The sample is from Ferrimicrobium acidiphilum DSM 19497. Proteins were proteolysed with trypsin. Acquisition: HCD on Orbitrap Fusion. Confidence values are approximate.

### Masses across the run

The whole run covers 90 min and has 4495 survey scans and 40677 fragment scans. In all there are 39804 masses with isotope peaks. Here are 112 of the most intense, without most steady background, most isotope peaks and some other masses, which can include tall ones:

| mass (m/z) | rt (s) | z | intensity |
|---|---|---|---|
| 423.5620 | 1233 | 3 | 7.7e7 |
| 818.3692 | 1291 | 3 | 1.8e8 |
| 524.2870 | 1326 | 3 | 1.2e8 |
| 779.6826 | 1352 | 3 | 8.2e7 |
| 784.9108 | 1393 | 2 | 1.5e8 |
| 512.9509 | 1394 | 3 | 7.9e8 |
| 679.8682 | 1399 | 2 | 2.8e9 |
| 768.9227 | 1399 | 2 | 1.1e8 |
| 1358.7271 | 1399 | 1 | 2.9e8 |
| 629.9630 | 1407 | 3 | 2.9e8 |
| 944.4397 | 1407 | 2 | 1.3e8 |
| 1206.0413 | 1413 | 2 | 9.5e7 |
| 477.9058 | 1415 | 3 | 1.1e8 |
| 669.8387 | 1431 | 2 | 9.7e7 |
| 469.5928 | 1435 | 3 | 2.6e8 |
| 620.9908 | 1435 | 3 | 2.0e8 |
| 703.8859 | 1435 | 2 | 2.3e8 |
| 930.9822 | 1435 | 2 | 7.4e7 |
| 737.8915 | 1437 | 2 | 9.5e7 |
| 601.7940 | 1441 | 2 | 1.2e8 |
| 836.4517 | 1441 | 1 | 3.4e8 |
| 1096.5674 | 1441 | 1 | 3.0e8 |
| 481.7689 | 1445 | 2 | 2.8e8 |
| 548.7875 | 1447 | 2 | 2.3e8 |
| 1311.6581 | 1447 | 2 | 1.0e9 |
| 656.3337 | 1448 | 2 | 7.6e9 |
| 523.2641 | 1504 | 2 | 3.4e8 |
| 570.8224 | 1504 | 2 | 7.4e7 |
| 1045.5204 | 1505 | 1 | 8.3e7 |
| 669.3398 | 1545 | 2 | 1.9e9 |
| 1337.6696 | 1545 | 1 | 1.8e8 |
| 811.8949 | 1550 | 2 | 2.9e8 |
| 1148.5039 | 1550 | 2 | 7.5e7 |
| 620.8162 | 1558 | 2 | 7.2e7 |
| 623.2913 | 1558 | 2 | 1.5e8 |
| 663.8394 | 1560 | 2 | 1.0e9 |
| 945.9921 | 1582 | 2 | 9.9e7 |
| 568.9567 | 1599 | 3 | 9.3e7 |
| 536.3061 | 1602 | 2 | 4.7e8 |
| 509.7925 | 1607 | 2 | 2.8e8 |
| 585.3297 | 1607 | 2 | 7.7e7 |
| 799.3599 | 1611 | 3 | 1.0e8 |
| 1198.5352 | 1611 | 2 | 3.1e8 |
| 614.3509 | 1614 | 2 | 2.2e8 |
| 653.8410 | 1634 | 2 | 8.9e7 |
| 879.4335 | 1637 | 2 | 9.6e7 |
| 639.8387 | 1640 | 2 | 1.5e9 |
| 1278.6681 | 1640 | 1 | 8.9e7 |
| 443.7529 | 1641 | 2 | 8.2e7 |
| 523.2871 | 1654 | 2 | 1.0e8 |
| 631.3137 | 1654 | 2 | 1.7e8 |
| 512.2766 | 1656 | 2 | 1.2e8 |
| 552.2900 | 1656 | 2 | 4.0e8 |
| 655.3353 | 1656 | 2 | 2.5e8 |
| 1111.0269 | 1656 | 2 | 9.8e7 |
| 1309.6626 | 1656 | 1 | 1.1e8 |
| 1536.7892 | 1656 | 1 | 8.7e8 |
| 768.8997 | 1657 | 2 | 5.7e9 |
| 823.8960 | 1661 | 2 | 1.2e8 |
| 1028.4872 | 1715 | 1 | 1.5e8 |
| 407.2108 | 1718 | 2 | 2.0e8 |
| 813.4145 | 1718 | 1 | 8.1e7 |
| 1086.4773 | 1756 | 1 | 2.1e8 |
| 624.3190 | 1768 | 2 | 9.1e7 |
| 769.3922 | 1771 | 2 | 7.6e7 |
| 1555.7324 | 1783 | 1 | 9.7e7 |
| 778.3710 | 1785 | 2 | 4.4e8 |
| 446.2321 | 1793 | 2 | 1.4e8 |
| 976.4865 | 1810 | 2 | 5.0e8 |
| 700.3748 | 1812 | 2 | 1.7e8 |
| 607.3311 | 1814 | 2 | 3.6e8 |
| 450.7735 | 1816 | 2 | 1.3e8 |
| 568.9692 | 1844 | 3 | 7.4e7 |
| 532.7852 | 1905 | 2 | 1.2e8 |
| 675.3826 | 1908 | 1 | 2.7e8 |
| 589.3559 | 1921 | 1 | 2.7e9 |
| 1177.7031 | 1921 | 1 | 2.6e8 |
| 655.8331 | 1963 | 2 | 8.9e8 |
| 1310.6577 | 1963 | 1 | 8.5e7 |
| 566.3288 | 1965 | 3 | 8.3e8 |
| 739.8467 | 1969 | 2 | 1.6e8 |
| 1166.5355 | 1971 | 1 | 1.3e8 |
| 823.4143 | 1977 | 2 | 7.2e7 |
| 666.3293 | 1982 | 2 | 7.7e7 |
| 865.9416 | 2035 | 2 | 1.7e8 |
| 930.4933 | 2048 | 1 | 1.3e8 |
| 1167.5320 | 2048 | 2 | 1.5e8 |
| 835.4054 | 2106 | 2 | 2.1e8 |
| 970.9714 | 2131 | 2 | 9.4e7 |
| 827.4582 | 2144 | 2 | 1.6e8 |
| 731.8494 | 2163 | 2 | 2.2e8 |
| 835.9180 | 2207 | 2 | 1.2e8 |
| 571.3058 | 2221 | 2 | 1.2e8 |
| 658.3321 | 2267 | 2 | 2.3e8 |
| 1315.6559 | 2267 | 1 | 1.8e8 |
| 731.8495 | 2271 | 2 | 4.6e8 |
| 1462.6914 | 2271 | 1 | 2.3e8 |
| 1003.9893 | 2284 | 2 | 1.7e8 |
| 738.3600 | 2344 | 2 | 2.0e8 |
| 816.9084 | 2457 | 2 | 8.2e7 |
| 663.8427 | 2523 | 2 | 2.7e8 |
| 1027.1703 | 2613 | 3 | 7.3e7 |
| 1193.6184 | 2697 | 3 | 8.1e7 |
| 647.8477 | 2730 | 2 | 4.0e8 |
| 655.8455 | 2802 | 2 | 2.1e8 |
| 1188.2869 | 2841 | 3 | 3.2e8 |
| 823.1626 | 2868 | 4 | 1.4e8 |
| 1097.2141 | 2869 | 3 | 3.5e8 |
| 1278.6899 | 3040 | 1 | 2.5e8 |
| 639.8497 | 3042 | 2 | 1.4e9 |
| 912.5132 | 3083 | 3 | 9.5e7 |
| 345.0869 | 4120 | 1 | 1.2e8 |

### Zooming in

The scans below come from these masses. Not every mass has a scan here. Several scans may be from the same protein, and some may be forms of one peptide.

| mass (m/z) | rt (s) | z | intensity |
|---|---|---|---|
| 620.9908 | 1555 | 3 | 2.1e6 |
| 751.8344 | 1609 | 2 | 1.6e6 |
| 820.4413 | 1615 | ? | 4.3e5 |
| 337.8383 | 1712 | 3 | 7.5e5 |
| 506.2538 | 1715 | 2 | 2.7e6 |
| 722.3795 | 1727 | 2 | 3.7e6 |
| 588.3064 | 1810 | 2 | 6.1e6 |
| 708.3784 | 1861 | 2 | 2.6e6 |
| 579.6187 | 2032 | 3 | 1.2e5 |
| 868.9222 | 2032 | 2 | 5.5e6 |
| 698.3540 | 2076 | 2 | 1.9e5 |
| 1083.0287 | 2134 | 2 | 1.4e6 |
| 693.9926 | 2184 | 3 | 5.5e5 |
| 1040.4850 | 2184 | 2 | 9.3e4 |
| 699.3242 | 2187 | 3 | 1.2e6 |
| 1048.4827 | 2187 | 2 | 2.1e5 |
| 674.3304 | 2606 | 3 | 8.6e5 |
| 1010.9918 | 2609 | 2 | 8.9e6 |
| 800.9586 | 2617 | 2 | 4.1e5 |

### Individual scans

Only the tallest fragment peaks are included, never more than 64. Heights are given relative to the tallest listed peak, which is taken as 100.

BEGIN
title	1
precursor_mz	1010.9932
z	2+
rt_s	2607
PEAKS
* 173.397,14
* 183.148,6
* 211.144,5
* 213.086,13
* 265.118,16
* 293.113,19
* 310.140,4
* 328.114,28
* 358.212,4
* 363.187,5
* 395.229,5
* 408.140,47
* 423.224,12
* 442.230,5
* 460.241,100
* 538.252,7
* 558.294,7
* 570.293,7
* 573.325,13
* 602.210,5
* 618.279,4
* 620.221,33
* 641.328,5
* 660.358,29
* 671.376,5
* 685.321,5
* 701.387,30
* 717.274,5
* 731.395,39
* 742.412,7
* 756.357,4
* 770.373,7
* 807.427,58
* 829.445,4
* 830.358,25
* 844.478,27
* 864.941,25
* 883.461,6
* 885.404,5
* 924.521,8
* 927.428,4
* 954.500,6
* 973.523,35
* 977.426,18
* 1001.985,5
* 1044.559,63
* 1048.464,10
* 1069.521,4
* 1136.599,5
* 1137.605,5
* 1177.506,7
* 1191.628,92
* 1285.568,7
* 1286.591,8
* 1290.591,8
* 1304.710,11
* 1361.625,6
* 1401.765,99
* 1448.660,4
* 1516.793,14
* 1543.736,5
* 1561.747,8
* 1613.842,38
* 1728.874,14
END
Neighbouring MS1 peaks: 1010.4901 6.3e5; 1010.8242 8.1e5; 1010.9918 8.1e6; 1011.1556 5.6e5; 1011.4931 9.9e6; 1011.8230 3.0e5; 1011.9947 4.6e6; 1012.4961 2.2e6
Peptide matches:
- YEDPDPIFAEIASLPSEK | 99%
Ions assigned:
- y3, 363.19
- y4, 460.24
- y5, 573.33
- y6, 660.36
- y7, 731.40
- y8, 844.48
- y9, 973.52
- y10, 1044.56
- y11, 1191.63
- y12, 1304.71
- y13, 1401.77
- y13 2+, 701.39
- y14, 1516.79
- y15, 1613.84
- y15 2+, 807.43
- y16, 1728.87
- y16 2+, 864.94
- b2, 293.11
- b3, 408.14
- b5, 620.22
- b6, 717.27
- b7, 830.36
- b8, 977.43
- b9, 1048.46
- b10, 1177.51
- b11, 1290.59
- b12, 1361.63
- b13, 1448.66
- b14, 1561.75
- y4-H2O, 442.23
- b5-H2O, 602.21
- b14-H2O, 1543.74
- a2, 265.12
- parent-H2O 2+, 1001.99
- int. PI-CO, 183.15
- int. PI, 211.14
- int. DP, 213.09
- int. PDP, 310.14
- int. DPD, 328.11
- int. PIF, 358.21
- int. PDPI, 423.22
- int. PIFAE, 558.29
- int. PDPIF, 570.29
- int. PDPIFA, 641.33
- int. PIFAEI, 671.38

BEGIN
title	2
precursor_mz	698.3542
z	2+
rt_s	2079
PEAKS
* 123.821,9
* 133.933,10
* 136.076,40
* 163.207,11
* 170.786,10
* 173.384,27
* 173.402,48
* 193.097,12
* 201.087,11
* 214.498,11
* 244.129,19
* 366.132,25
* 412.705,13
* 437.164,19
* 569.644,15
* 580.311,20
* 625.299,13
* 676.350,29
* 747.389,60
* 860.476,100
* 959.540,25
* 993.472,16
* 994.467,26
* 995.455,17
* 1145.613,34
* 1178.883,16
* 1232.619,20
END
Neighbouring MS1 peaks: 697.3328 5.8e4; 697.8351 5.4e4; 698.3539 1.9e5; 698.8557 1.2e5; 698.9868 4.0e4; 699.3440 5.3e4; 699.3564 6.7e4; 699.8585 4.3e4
Peptide matches:
- YSDAVLATLQ(deam)DAK | 90%
Ions assigned:
- y6, 676.35
- y7, 747.39
- y8, 860.48
- y9, 959.54
- y11, 1145.61
- y12, 1232.62
- b3, 366.13
- b4, 437.16
- imm. Y, 136.08

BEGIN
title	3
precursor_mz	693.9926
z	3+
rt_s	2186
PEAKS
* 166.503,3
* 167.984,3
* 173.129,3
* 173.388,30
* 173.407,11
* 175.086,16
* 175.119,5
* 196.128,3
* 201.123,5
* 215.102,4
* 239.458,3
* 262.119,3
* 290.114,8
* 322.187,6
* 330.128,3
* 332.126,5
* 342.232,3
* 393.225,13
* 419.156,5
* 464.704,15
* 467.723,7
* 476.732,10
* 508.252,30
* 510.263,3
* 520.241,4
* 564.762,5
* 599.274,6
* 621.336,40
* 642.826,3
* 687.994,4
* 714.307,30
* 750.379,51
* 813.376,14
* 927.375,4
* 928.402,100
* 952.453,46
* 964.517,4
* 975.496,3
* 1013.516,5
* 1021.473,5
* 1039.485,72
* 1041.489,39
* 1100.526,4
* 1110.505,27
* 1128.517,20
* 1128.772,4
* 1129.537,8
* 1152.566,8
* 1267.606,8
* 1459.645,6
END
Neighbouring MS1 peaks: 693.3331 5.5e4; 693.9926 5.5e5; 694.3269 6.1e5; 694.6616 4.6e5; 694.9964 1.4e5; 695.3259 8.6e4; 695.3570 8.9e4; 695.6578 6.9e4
Peptide matches:
- TRDPEDVDISW(ox)EIDAFR | 90%
Ions assigned:
- y1, 175.12
- y2, 322.19
- y3, 393.23
- y4, 508.25
- y5, 621.34
- y6, 750.38
- y7, 952.45
- y7 2+, 476.73
- y8, 1039.49
- y8 2+, 520.24
- y9, 1152.57
- y10, 1267.61
- b5, 599.27
- b6, 714.31
- b7, 813.38
- b8, 928.40
- b8 2+, 464.70
- b9, 1041.49
- b10, 1128.52
- b10 2+, 564.76
- b12, 1459.65
- y7-H2O 2+, 467.72
- y8-H2O, 1021.47
- b10-H2O, 1110.51
- a10, 1100.53
- parent-H2O 3+, 687.99
- int. IS-CO, 173.13
- int. IS, 201.12
- int. DV, 215.10
- int. SW(ox)-CO, 262.12
- int. SW(ox), 290.11
- int. DVD, 330.13
- int. W(ox)E, 332.13
- int. SW(ox)E, 419.16

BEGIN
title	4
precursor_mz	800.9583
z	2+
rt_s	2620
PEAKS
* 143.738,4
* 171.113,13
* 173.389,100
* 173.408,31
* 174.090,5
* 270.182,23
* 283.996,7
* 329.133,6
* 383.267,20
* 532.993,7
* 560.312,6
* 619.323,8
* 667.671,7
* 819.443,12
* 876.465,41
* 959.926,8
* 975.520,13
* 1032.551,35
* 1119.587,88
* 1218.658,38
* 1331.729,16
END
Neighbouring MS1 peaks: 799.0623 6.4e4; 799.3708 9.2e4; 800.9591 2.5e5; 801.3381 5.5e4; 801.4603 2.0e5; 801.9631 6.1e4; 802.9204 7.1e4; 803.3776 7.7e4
Peptide matches:
- VAVLVSGVGSIMEAIR | 99%
Ions assigned:
- y5, 619.32
- y7, 819.44
- y8, 876.47
- y9, 975.52
- y10, 1032.55
- y11, 1119.59
- y12, 1218.66
- y13, 1331.73
- b2, 171.11
- b3, 270.18
- b4, 383.27

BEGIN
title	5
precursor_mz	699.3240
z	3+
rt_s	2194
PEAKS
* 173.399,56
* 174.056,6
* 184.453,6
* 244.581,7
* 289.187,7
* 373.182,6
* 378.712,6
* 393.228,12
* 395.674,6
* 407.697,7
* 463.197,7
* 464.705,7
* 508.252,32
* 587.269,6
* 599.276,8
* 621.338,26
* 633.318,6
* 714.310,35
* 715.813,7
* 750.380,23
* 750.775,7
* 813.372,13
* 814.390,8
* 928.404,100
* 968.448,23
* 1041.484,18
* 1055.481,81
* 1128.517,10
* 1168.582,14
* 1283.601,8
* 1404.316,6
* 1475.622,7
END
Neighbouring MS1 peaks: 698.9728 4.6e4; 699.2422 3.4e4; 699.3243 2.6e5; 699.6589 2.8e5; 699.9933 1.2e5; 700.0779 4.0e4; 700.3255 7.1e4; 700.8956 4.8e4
Compared with scan 3, the neutral mass is about 15.99 Da heavier. Recurring here: that scan's b8, b8 2+, b9, b10, y3, y4, y5 and y6. Shifted by that mass: that scan's b12 to 1475.62, y7 to 968.45, y8 to 1055.48, y10 to 1283.60.
Peptide matches:
- TRDPEDVDISW(diox)EIDAFR | 90%
Ions assigned:
- y3, 393.23
- y4, 508.25
- y5, 621.34
- y6, 750.38
- y7, 968.45
- y8, 1055.48
- y10, 1283.60
- b3, 373.18
- b5, 599.28
- b6, 714.31
- b7, 813.37
- b8, 928.40
- b8 2+, 464.71
- b9, 1041.48
- b10, 1128.52
- b12, 1475.62

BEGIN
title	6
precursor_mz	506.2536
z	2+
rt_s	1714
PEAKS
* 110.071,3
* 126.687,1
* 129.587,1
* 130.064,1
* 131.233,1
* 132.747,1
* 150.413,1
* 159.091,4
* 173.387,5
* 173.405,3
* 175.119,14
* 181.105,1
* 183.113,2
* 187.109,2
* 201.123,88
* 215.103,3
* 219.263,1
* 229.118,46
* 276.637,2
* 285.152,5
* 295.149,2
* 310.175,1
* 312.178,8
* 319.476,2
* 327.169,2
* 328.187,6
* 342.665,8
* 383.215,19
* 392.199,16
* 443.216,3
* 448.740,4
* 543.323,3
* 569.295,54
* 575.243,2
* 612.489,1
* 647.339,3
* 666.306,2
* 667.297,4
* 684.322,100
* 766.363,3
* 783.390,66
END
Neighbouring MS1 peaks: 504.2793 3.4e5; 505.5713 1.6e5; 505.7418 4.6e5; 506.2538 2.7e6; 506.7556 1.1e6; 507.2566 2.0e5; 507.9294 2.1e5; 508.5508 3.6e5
Peptide matches:
- DLVDWAHR | 99%
Ions assigned:
- y1, 175.12
- y2, 312.18
- y3, 383.22
- y4, 569.30
- y4 2+, 285.15
- y5, 684.32
- y5 2+, 342.67
- y6, 783.39
- y6 2+, 392.20
- y7 2+, 448.74
- b2, 229.12
- b3, 328.19
- b4, 443.22
- y2-NH3, 295.15
- y4-NH3 2+, 276.64
- y5-H2O, 666.31
- y5-NH3, 667.30
- y6-NH3, 766.36
- b3-H2O, 310.18
- a2, 201.12
- int. VD-CO, 187.11
- int. VD, 215.10
- imm. H, 110.07
- imm. W, 159.09

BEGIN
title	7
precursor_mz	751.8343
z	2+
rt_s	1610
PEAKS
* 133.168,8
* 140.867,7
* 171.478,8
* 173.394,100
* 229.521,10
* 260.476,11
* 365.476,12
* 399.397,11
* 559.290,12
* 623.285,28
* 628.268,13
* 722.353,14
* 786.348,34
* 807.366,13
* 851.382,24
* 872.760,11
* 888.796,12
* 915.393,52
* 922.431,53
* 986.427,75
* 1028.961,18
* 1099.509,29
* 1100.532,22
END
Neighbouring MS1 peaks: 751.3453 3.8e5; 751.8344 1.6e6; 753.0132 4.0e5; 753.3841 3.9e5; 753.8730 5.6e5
Peptide matches:
- VGSC(cam)LAEYAM(ox)TER | 90%
Ions assigned:
- y5, 623.29
- y6, 786.35
- y7, 915.39
- y8, 986.43
- y9, 1099.51
- y5-CH4SO, 559.29
- y6-CH4SO, 722.35
- y8-CH4SO, 922.43

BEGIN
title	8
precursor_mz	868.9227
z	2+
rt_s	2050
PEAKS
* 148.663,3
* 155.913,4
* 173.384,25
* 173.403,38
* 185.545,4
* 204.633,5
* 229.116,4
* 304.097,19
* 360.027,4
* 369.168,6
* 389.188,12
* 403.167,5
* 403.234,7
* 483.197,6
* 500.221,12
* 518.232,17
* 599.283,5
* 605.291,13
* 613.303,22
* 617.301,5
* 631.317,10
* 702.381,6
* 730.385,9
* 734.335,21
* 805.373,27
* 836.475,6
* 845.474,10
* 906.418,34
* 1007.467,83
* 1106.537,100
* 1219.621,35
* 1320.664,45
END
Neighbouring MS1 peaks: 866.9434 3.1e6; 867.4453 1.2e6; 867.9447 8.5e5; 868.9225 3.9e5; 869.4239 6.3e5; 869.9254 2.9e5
Peptide matches:
- GMDITIVTTAESDAQGK | 99%
Ions assigned:
- y4, 403.23
- y6, 605.29
- y7, 734.34
- y8, 805.37
- y9, 906.42
- y10, 1007.47
- y11, 1106.54
- y12, 1219.62
- y13, 1320.66
- b3, 304.10
- b5, 518.23
- b6, 631.32
- b7, 730.39
- b5-H2O, 500.22
- b6-H2O, 613.30

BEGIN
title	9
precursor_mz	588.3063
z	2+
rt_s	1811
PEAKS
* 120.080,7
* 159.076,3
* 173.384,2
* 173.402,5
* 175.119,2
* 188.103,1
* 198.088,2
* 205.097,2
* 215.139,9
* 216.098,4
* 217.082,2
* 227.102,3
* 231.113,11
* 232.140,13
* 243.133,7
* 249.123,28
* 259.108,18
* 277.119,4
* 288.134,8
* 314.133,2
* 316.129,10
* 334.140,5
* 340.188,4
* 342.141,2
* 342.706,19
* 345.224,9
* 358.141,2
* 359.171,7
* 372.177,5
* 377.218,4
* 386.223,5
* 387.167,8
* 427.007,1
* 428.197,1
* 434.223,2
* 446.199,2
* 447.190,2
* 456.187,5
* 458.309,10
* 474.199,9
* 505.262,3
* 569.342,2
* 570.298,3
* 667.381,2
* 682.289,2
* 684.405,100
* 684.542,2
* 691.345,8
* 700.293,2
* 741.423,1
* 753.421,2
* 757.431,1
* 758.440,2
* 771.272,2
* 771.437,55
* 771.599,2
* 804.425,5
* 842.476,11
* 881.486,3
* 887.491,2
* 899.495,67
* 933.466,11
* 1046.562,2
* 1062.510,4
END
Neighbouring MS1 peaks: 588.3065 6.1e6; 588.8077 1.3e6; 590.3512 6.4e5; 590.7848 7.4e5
Peptide matches:
- EFGASPELIGR | 99%
Ions assigned:
- y1, 175.12
- y2, 232.14
- y3, 345.22
- y4, 458.31
- y6, 684.41
- y6 2+, 342.71
- y7, 771.44
- y7 2+, 386.22
- y8, 842.48
- y9, 899.50
- y10, 1046.56
- b2, 277.12
- b3, 334.14
- y5-H2O, 569.34
- y6-NH3, 667.38
- y7-H2O, 753.42
- y7-H2O 2+, 377.22
- y9-H2O, 881.49
- b2-H2O, 259.11
- b3-H2O, 316.13
- b4-H2O, 387.17
- b5-H2O, 474.20
- b7-H2O, 700.29
- a2, 249.12
- int. AS, 159.08
- int. GAS-H2O, 198.09
- int. FG, 205.10
- int. EL-CO, 215.14
- int. GAS, 216.10
- int. PE, 227.10
- int. EL, 243.13
- int. SPE, 314.13
- int. PEL, 340.19
- imm. F, 120.08

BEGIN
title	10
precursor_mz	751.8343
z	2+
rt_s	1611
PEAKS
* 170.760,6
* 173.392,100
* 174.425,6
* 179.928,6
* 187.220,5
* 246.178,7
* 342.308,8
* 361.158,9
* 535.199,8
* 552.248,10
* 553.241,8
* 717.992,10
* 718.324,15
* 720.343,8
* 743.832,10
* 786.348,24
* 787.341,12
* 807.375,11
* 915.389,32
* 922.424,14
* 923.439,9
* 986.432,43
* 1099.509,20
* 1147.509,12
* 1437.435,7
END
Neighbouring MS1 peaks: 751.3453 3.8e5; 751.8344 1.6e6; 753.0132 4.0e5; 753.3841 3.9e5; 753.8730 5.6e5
The same precursor as scan 7 and at about the same time. The peaks in common include that scan's y6, y7, y8 and y9.
Peptide matches:
- VGSC(cam)LAEYAM(ox)TER | 90%
Ions assigned:
- y4, 552.25
- y6, 786.35
- y7, 915.39
- y8, 986.43
- y9, 1099.51
- y8-CH4SO, 922.42
- int. SC(cam)L, 361.16

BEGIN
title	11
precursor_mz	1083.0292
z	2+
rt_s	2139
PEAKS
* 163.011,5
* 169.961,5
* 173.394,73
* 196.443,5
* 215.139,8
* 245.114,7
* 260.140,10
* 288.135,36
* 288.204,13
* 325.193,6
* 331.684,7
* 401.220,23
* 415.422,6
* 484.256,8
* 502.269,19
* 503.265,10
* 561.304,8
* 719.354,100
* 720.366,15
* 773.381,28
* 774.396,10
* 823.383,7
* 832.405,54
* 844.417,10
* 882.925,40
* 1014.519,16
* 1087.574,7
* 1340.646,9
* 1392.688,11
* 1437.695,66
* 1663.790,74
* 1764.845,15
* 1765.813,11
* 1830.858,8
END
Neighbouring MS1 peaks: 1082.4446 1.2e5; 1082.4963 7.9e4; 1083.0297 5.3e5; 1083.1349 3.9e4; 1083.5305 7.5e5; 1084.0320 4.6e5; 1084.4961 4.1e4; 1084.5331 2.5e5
Peptide matches:
- TWITPEPPNDGLAPDTGDIR | 99%
Ions assigned:
- y2, 288.20
- y5, 561.30
- y7, 773.38
- y8, 844.42
- y10, 1014.52
- y13, 1340.65
- y14, 1437.70
- y14 2+, 719.35
- y16, 1663.79
- y16 2+, 832.41
- y17, 1764.85
- y17 2+, 882.93
- b2, 288.14
- b3, 401.22
- b4, 502.27
- b13, 1392.69
- b4-H2O, 484.26
- a2, 260.14
- int. IT, 215.14

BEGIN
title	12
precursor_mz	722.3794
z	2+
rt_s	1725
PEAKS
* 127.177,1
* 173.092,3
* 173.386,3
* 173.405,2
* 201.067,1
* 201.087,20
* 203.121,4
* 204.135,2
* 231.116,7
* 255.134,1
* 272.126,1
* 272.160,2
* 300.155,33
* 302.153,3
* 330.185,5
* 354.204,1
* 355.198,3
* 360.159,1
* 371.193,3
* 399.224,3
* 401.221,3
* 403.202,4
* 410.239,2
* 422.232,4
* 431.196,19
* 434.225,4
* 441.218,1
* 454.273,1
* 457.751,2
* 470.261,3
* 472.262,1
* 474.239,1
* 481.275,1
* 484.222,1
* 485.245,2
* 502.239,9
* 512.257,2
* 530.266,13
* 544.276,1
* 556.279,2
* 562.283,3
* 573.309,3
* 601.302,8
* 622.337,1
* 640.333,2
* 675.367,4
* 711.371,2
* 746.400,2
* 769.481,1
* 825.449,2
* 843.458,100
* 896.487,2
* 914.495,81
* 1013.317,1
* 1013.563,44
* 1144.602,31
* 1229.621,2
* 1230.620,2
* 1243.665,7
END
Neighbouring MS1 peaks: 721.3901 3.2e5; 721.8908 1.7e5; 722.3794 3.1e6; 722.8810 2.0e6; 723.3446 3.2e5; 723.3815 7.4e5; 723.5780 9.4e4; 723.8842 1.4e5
Peptide matches:
- AEVMVAPALQTEGK | 99%
Ions assigned:
- y2, 204.14
- y4, 434.23
- y5, 562.28
- y6, 675.37
- y7, 746.40
- y8, 843.46
- y8 2+, 422.23
- y9, 914.50
- y9 2+, 457.75
- y10, 1013.56
- y11, 1144.60
- y12, 1243.67
- y12 2+, 622.34
- b2, 201.09
- b3, 300.16
- b4, 431.20
- b5, 530.27
- b6, 601.30
- y5-H2O, 544.28
- y8-H2O, 825.45
- y9-H2O, 896.49
- b5-H2O, 512.26
- a2, 173.09
- a3, 272.16
- a4, 403.20
- a6, 573.31
- int. VM-CO, 203.12
- int. VM, 231.12
- int. MVA, 302.15
- int. VMV, 330.19
- int. EVM, 360.16
- int. VMVA, 401.22
- int. PALQ, 410.24
- int. PALQTE, 640.33

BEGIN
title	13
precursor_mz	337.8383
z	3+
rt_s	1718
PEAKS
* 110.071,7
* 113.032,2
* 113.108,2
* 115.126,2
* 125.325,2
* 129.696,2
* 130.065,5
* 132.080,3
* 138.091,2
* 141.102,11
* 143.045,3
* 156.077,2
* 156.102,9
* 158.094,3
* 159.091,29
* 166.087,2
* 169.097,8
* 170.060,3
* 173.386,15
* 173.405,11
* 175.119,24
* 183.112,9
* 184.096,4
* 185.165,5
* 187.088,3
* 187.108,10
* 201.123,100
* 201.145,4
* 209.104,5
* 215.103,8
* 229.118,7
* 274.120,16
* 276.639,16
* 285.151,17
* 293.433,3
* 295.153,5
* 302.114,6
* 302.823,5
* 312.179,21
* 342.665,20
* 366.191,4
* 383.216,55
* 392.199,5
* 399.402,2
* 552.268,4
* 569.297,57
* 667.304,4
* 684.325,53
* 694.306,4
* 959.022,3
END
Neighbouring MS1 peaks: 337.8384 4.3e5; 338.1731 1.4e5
The same neutral mass as scan 6, in a different charge state and at about the same time. Shared peaks include scan 6's y1, y2, y3, y4, y4 2+, y5, y5 2+ and y6 2+.
Peptide matches:
- DLVDWAHR | 99%
Ions assigned:
- y1, 175.12
- y2, 312.18
- y3, 383.22
- y4, 569.30
- y4 2+, 285.15
- y5, 684.33
- y5 2+, 342.67
- y6 2+, 392.20
- b2, 229.12
- y1-NH3, 158.09
- y2-NH3, 295.15
- y3-NH3, 366.19
- y4-NH3, 552.27
- y4-NH3 2+, 276.64
- a2, 201.12
- int. VD-CO, 187.11
- int. AH, 209.10
- int. VD, 215.10
- int. DW-CO, 274.12
- int. DW, 302.11
- imm. H, 110.07
- imm. W, 159.09

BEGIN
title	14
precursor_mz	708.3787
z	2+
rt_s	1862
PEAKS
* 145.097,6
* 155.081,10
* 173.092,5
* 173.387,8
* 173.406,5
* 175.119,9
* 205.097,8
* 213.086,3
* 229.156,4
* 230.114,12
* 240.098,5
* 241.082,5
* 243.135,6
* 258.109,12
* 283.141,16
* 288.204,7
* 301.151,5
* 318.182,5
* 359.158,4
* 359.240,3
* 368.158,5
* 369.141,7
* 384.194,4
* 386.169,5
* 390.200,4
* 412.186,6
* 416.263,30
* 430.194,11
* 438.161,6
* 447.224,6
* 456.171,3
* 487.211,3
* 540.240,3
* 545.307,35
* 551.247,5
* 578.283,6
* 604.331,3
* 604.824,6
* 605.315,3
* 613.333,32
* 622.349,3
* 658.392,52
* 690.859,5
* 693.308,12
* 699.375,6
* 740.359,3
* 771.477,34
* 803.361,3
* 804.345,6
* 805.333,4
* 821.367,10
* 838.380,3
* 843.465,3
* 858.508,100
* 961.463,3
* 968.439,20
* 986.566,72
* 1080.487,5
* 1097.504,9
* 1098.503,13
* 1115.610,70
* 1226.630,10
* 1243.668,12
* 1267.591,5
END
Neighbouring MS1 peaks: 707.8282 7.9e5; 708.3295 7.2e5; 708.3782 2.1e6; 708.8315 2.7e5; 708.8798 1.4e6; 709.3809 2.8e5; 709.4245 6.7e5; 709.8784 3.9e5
Peptide matches:
- ATQQ(deam)QSLLEGAIR | 99%
Ions assigned:
- y1, 175.12
- y2, 288.20
- y3, 359.24
- y4, 416.26
- y5, 545.31
- y6, 658.39
- y7, 771.48
- y8, 858.51
- y9, 986.57
- y10, 1115.61
- y11, 1243.67
- b2, 173.09
- b3, 301.15
- b4, 430.19
- y11-NH3, 1226.63
- y11-H2O 2+, 613.33
- b2-H2O, 155.08
- b3-H2O, 283.14
- b4-H2O, 412.19
- b5-H2O, 540.24
- b7-H2O, 740.36
- a2, 145.10
- parent-H2O 2+, 699.38
- int. TQ, 230.11
- int. LE, 243.14
- int. QQ(deam), 258.11
- int. TQQ(deam), 359.16
- int. QQ(deam)Q, 386.17

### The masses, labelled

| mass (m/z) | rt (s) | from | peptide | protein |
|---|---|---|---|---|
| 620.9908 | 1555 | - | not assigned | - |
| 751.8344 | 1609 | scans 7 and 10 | VGSC(cam)LAEYAM(ox)TER | glpQ1 |
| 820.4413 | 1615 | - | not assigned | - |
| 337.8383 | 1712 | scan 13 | DLVDWAHR | glpQ1 |
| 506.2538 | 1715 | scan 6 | DLVDWAHR | glpQ1 |
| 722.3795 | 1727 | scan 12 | AEVMVAPALQTEGK | Putative oxidoreductase (A0A0D8FWX2) |
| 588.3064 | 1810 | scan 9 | EFGASPELIGR | kcsA |
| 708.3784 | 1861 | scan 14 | ATQQ(deam)QSLLEGAIR | rplE |
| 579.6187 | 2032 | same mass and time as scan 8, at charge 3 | GMDITIVTTAESDAQGK | rplE |
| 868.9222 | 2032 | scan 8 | GMDITIVTTAESDAQGK | rplE |
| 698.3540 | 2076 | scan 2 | YSDAVLATLQ(deam)DAK | purN |
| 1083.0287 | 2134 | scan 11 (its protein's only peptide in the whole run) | TWITPEPPNDGLAPDTGDIR | DinB superfamily protein (A0A0D8FTV7) (rests on one peptide) |
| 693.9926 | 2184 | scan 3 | TRDPEDVDISW(ox)EIDAFR | Putative oxidoreductase (A0A0D8FWX2) |
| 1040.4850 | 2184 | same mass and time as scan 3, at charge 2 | TRDPEDVDISW(ox)EIDAFR | Putative oxidoreductase (A0A0D8FWX2) |
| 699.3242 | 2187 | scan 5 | TRDPEDVDISW(diox)EIDAFR | Putative oxidoreductase (A0A0D8FWX2) |
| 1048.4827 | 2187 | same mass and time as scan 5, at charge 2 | TRDPEDVDISW(diox)EIDAFR | Putative oxidoreductase (A0A0D8FWX2) |
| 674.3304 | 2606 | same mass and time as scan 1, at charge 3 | YEDPDPIFAEIASLPSEK | Putative oxidoreductase (A0A0D8FWX2) |
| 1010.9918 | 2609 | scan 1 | YEDPDPIFAEIASLPSEK | Putative oxidoreductase (A0A0D8FWX2) |
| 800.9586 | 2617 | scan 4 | VAVLVSGVGSIMEAIR | purN |

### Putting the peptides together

- Scans 1, 3, 5 and 12: 3 peptides of Putative oxidoreductase (FEAC_05060, A0A0D8FWX2). These scans cover residues 29-45, 85-102 and 362-375 of its 387 residues.
- Scans 2 and 4: 2 peptides of Phosphoribosylglycinamide formyltransferase (purN, A0A0D8FTW5). These scans cover residues 3-18 and 66-78 of its 212 residues.
- Scans 6, 7, 10 and 13: 2 peptides of Putative glycerophosphoryl diester phosphodiesterase 1 (glpQ1, A0A0D8FX08). These scans cover residues 129-141 and 206-213 of its 254 residues.
- Scans 8 and 14: 2 peptides of Large ribosomal subunit protein uL5 (rplE, A0A0D8FXN9). These scans cover residues 50-62 and 158-174 of its 189 residues.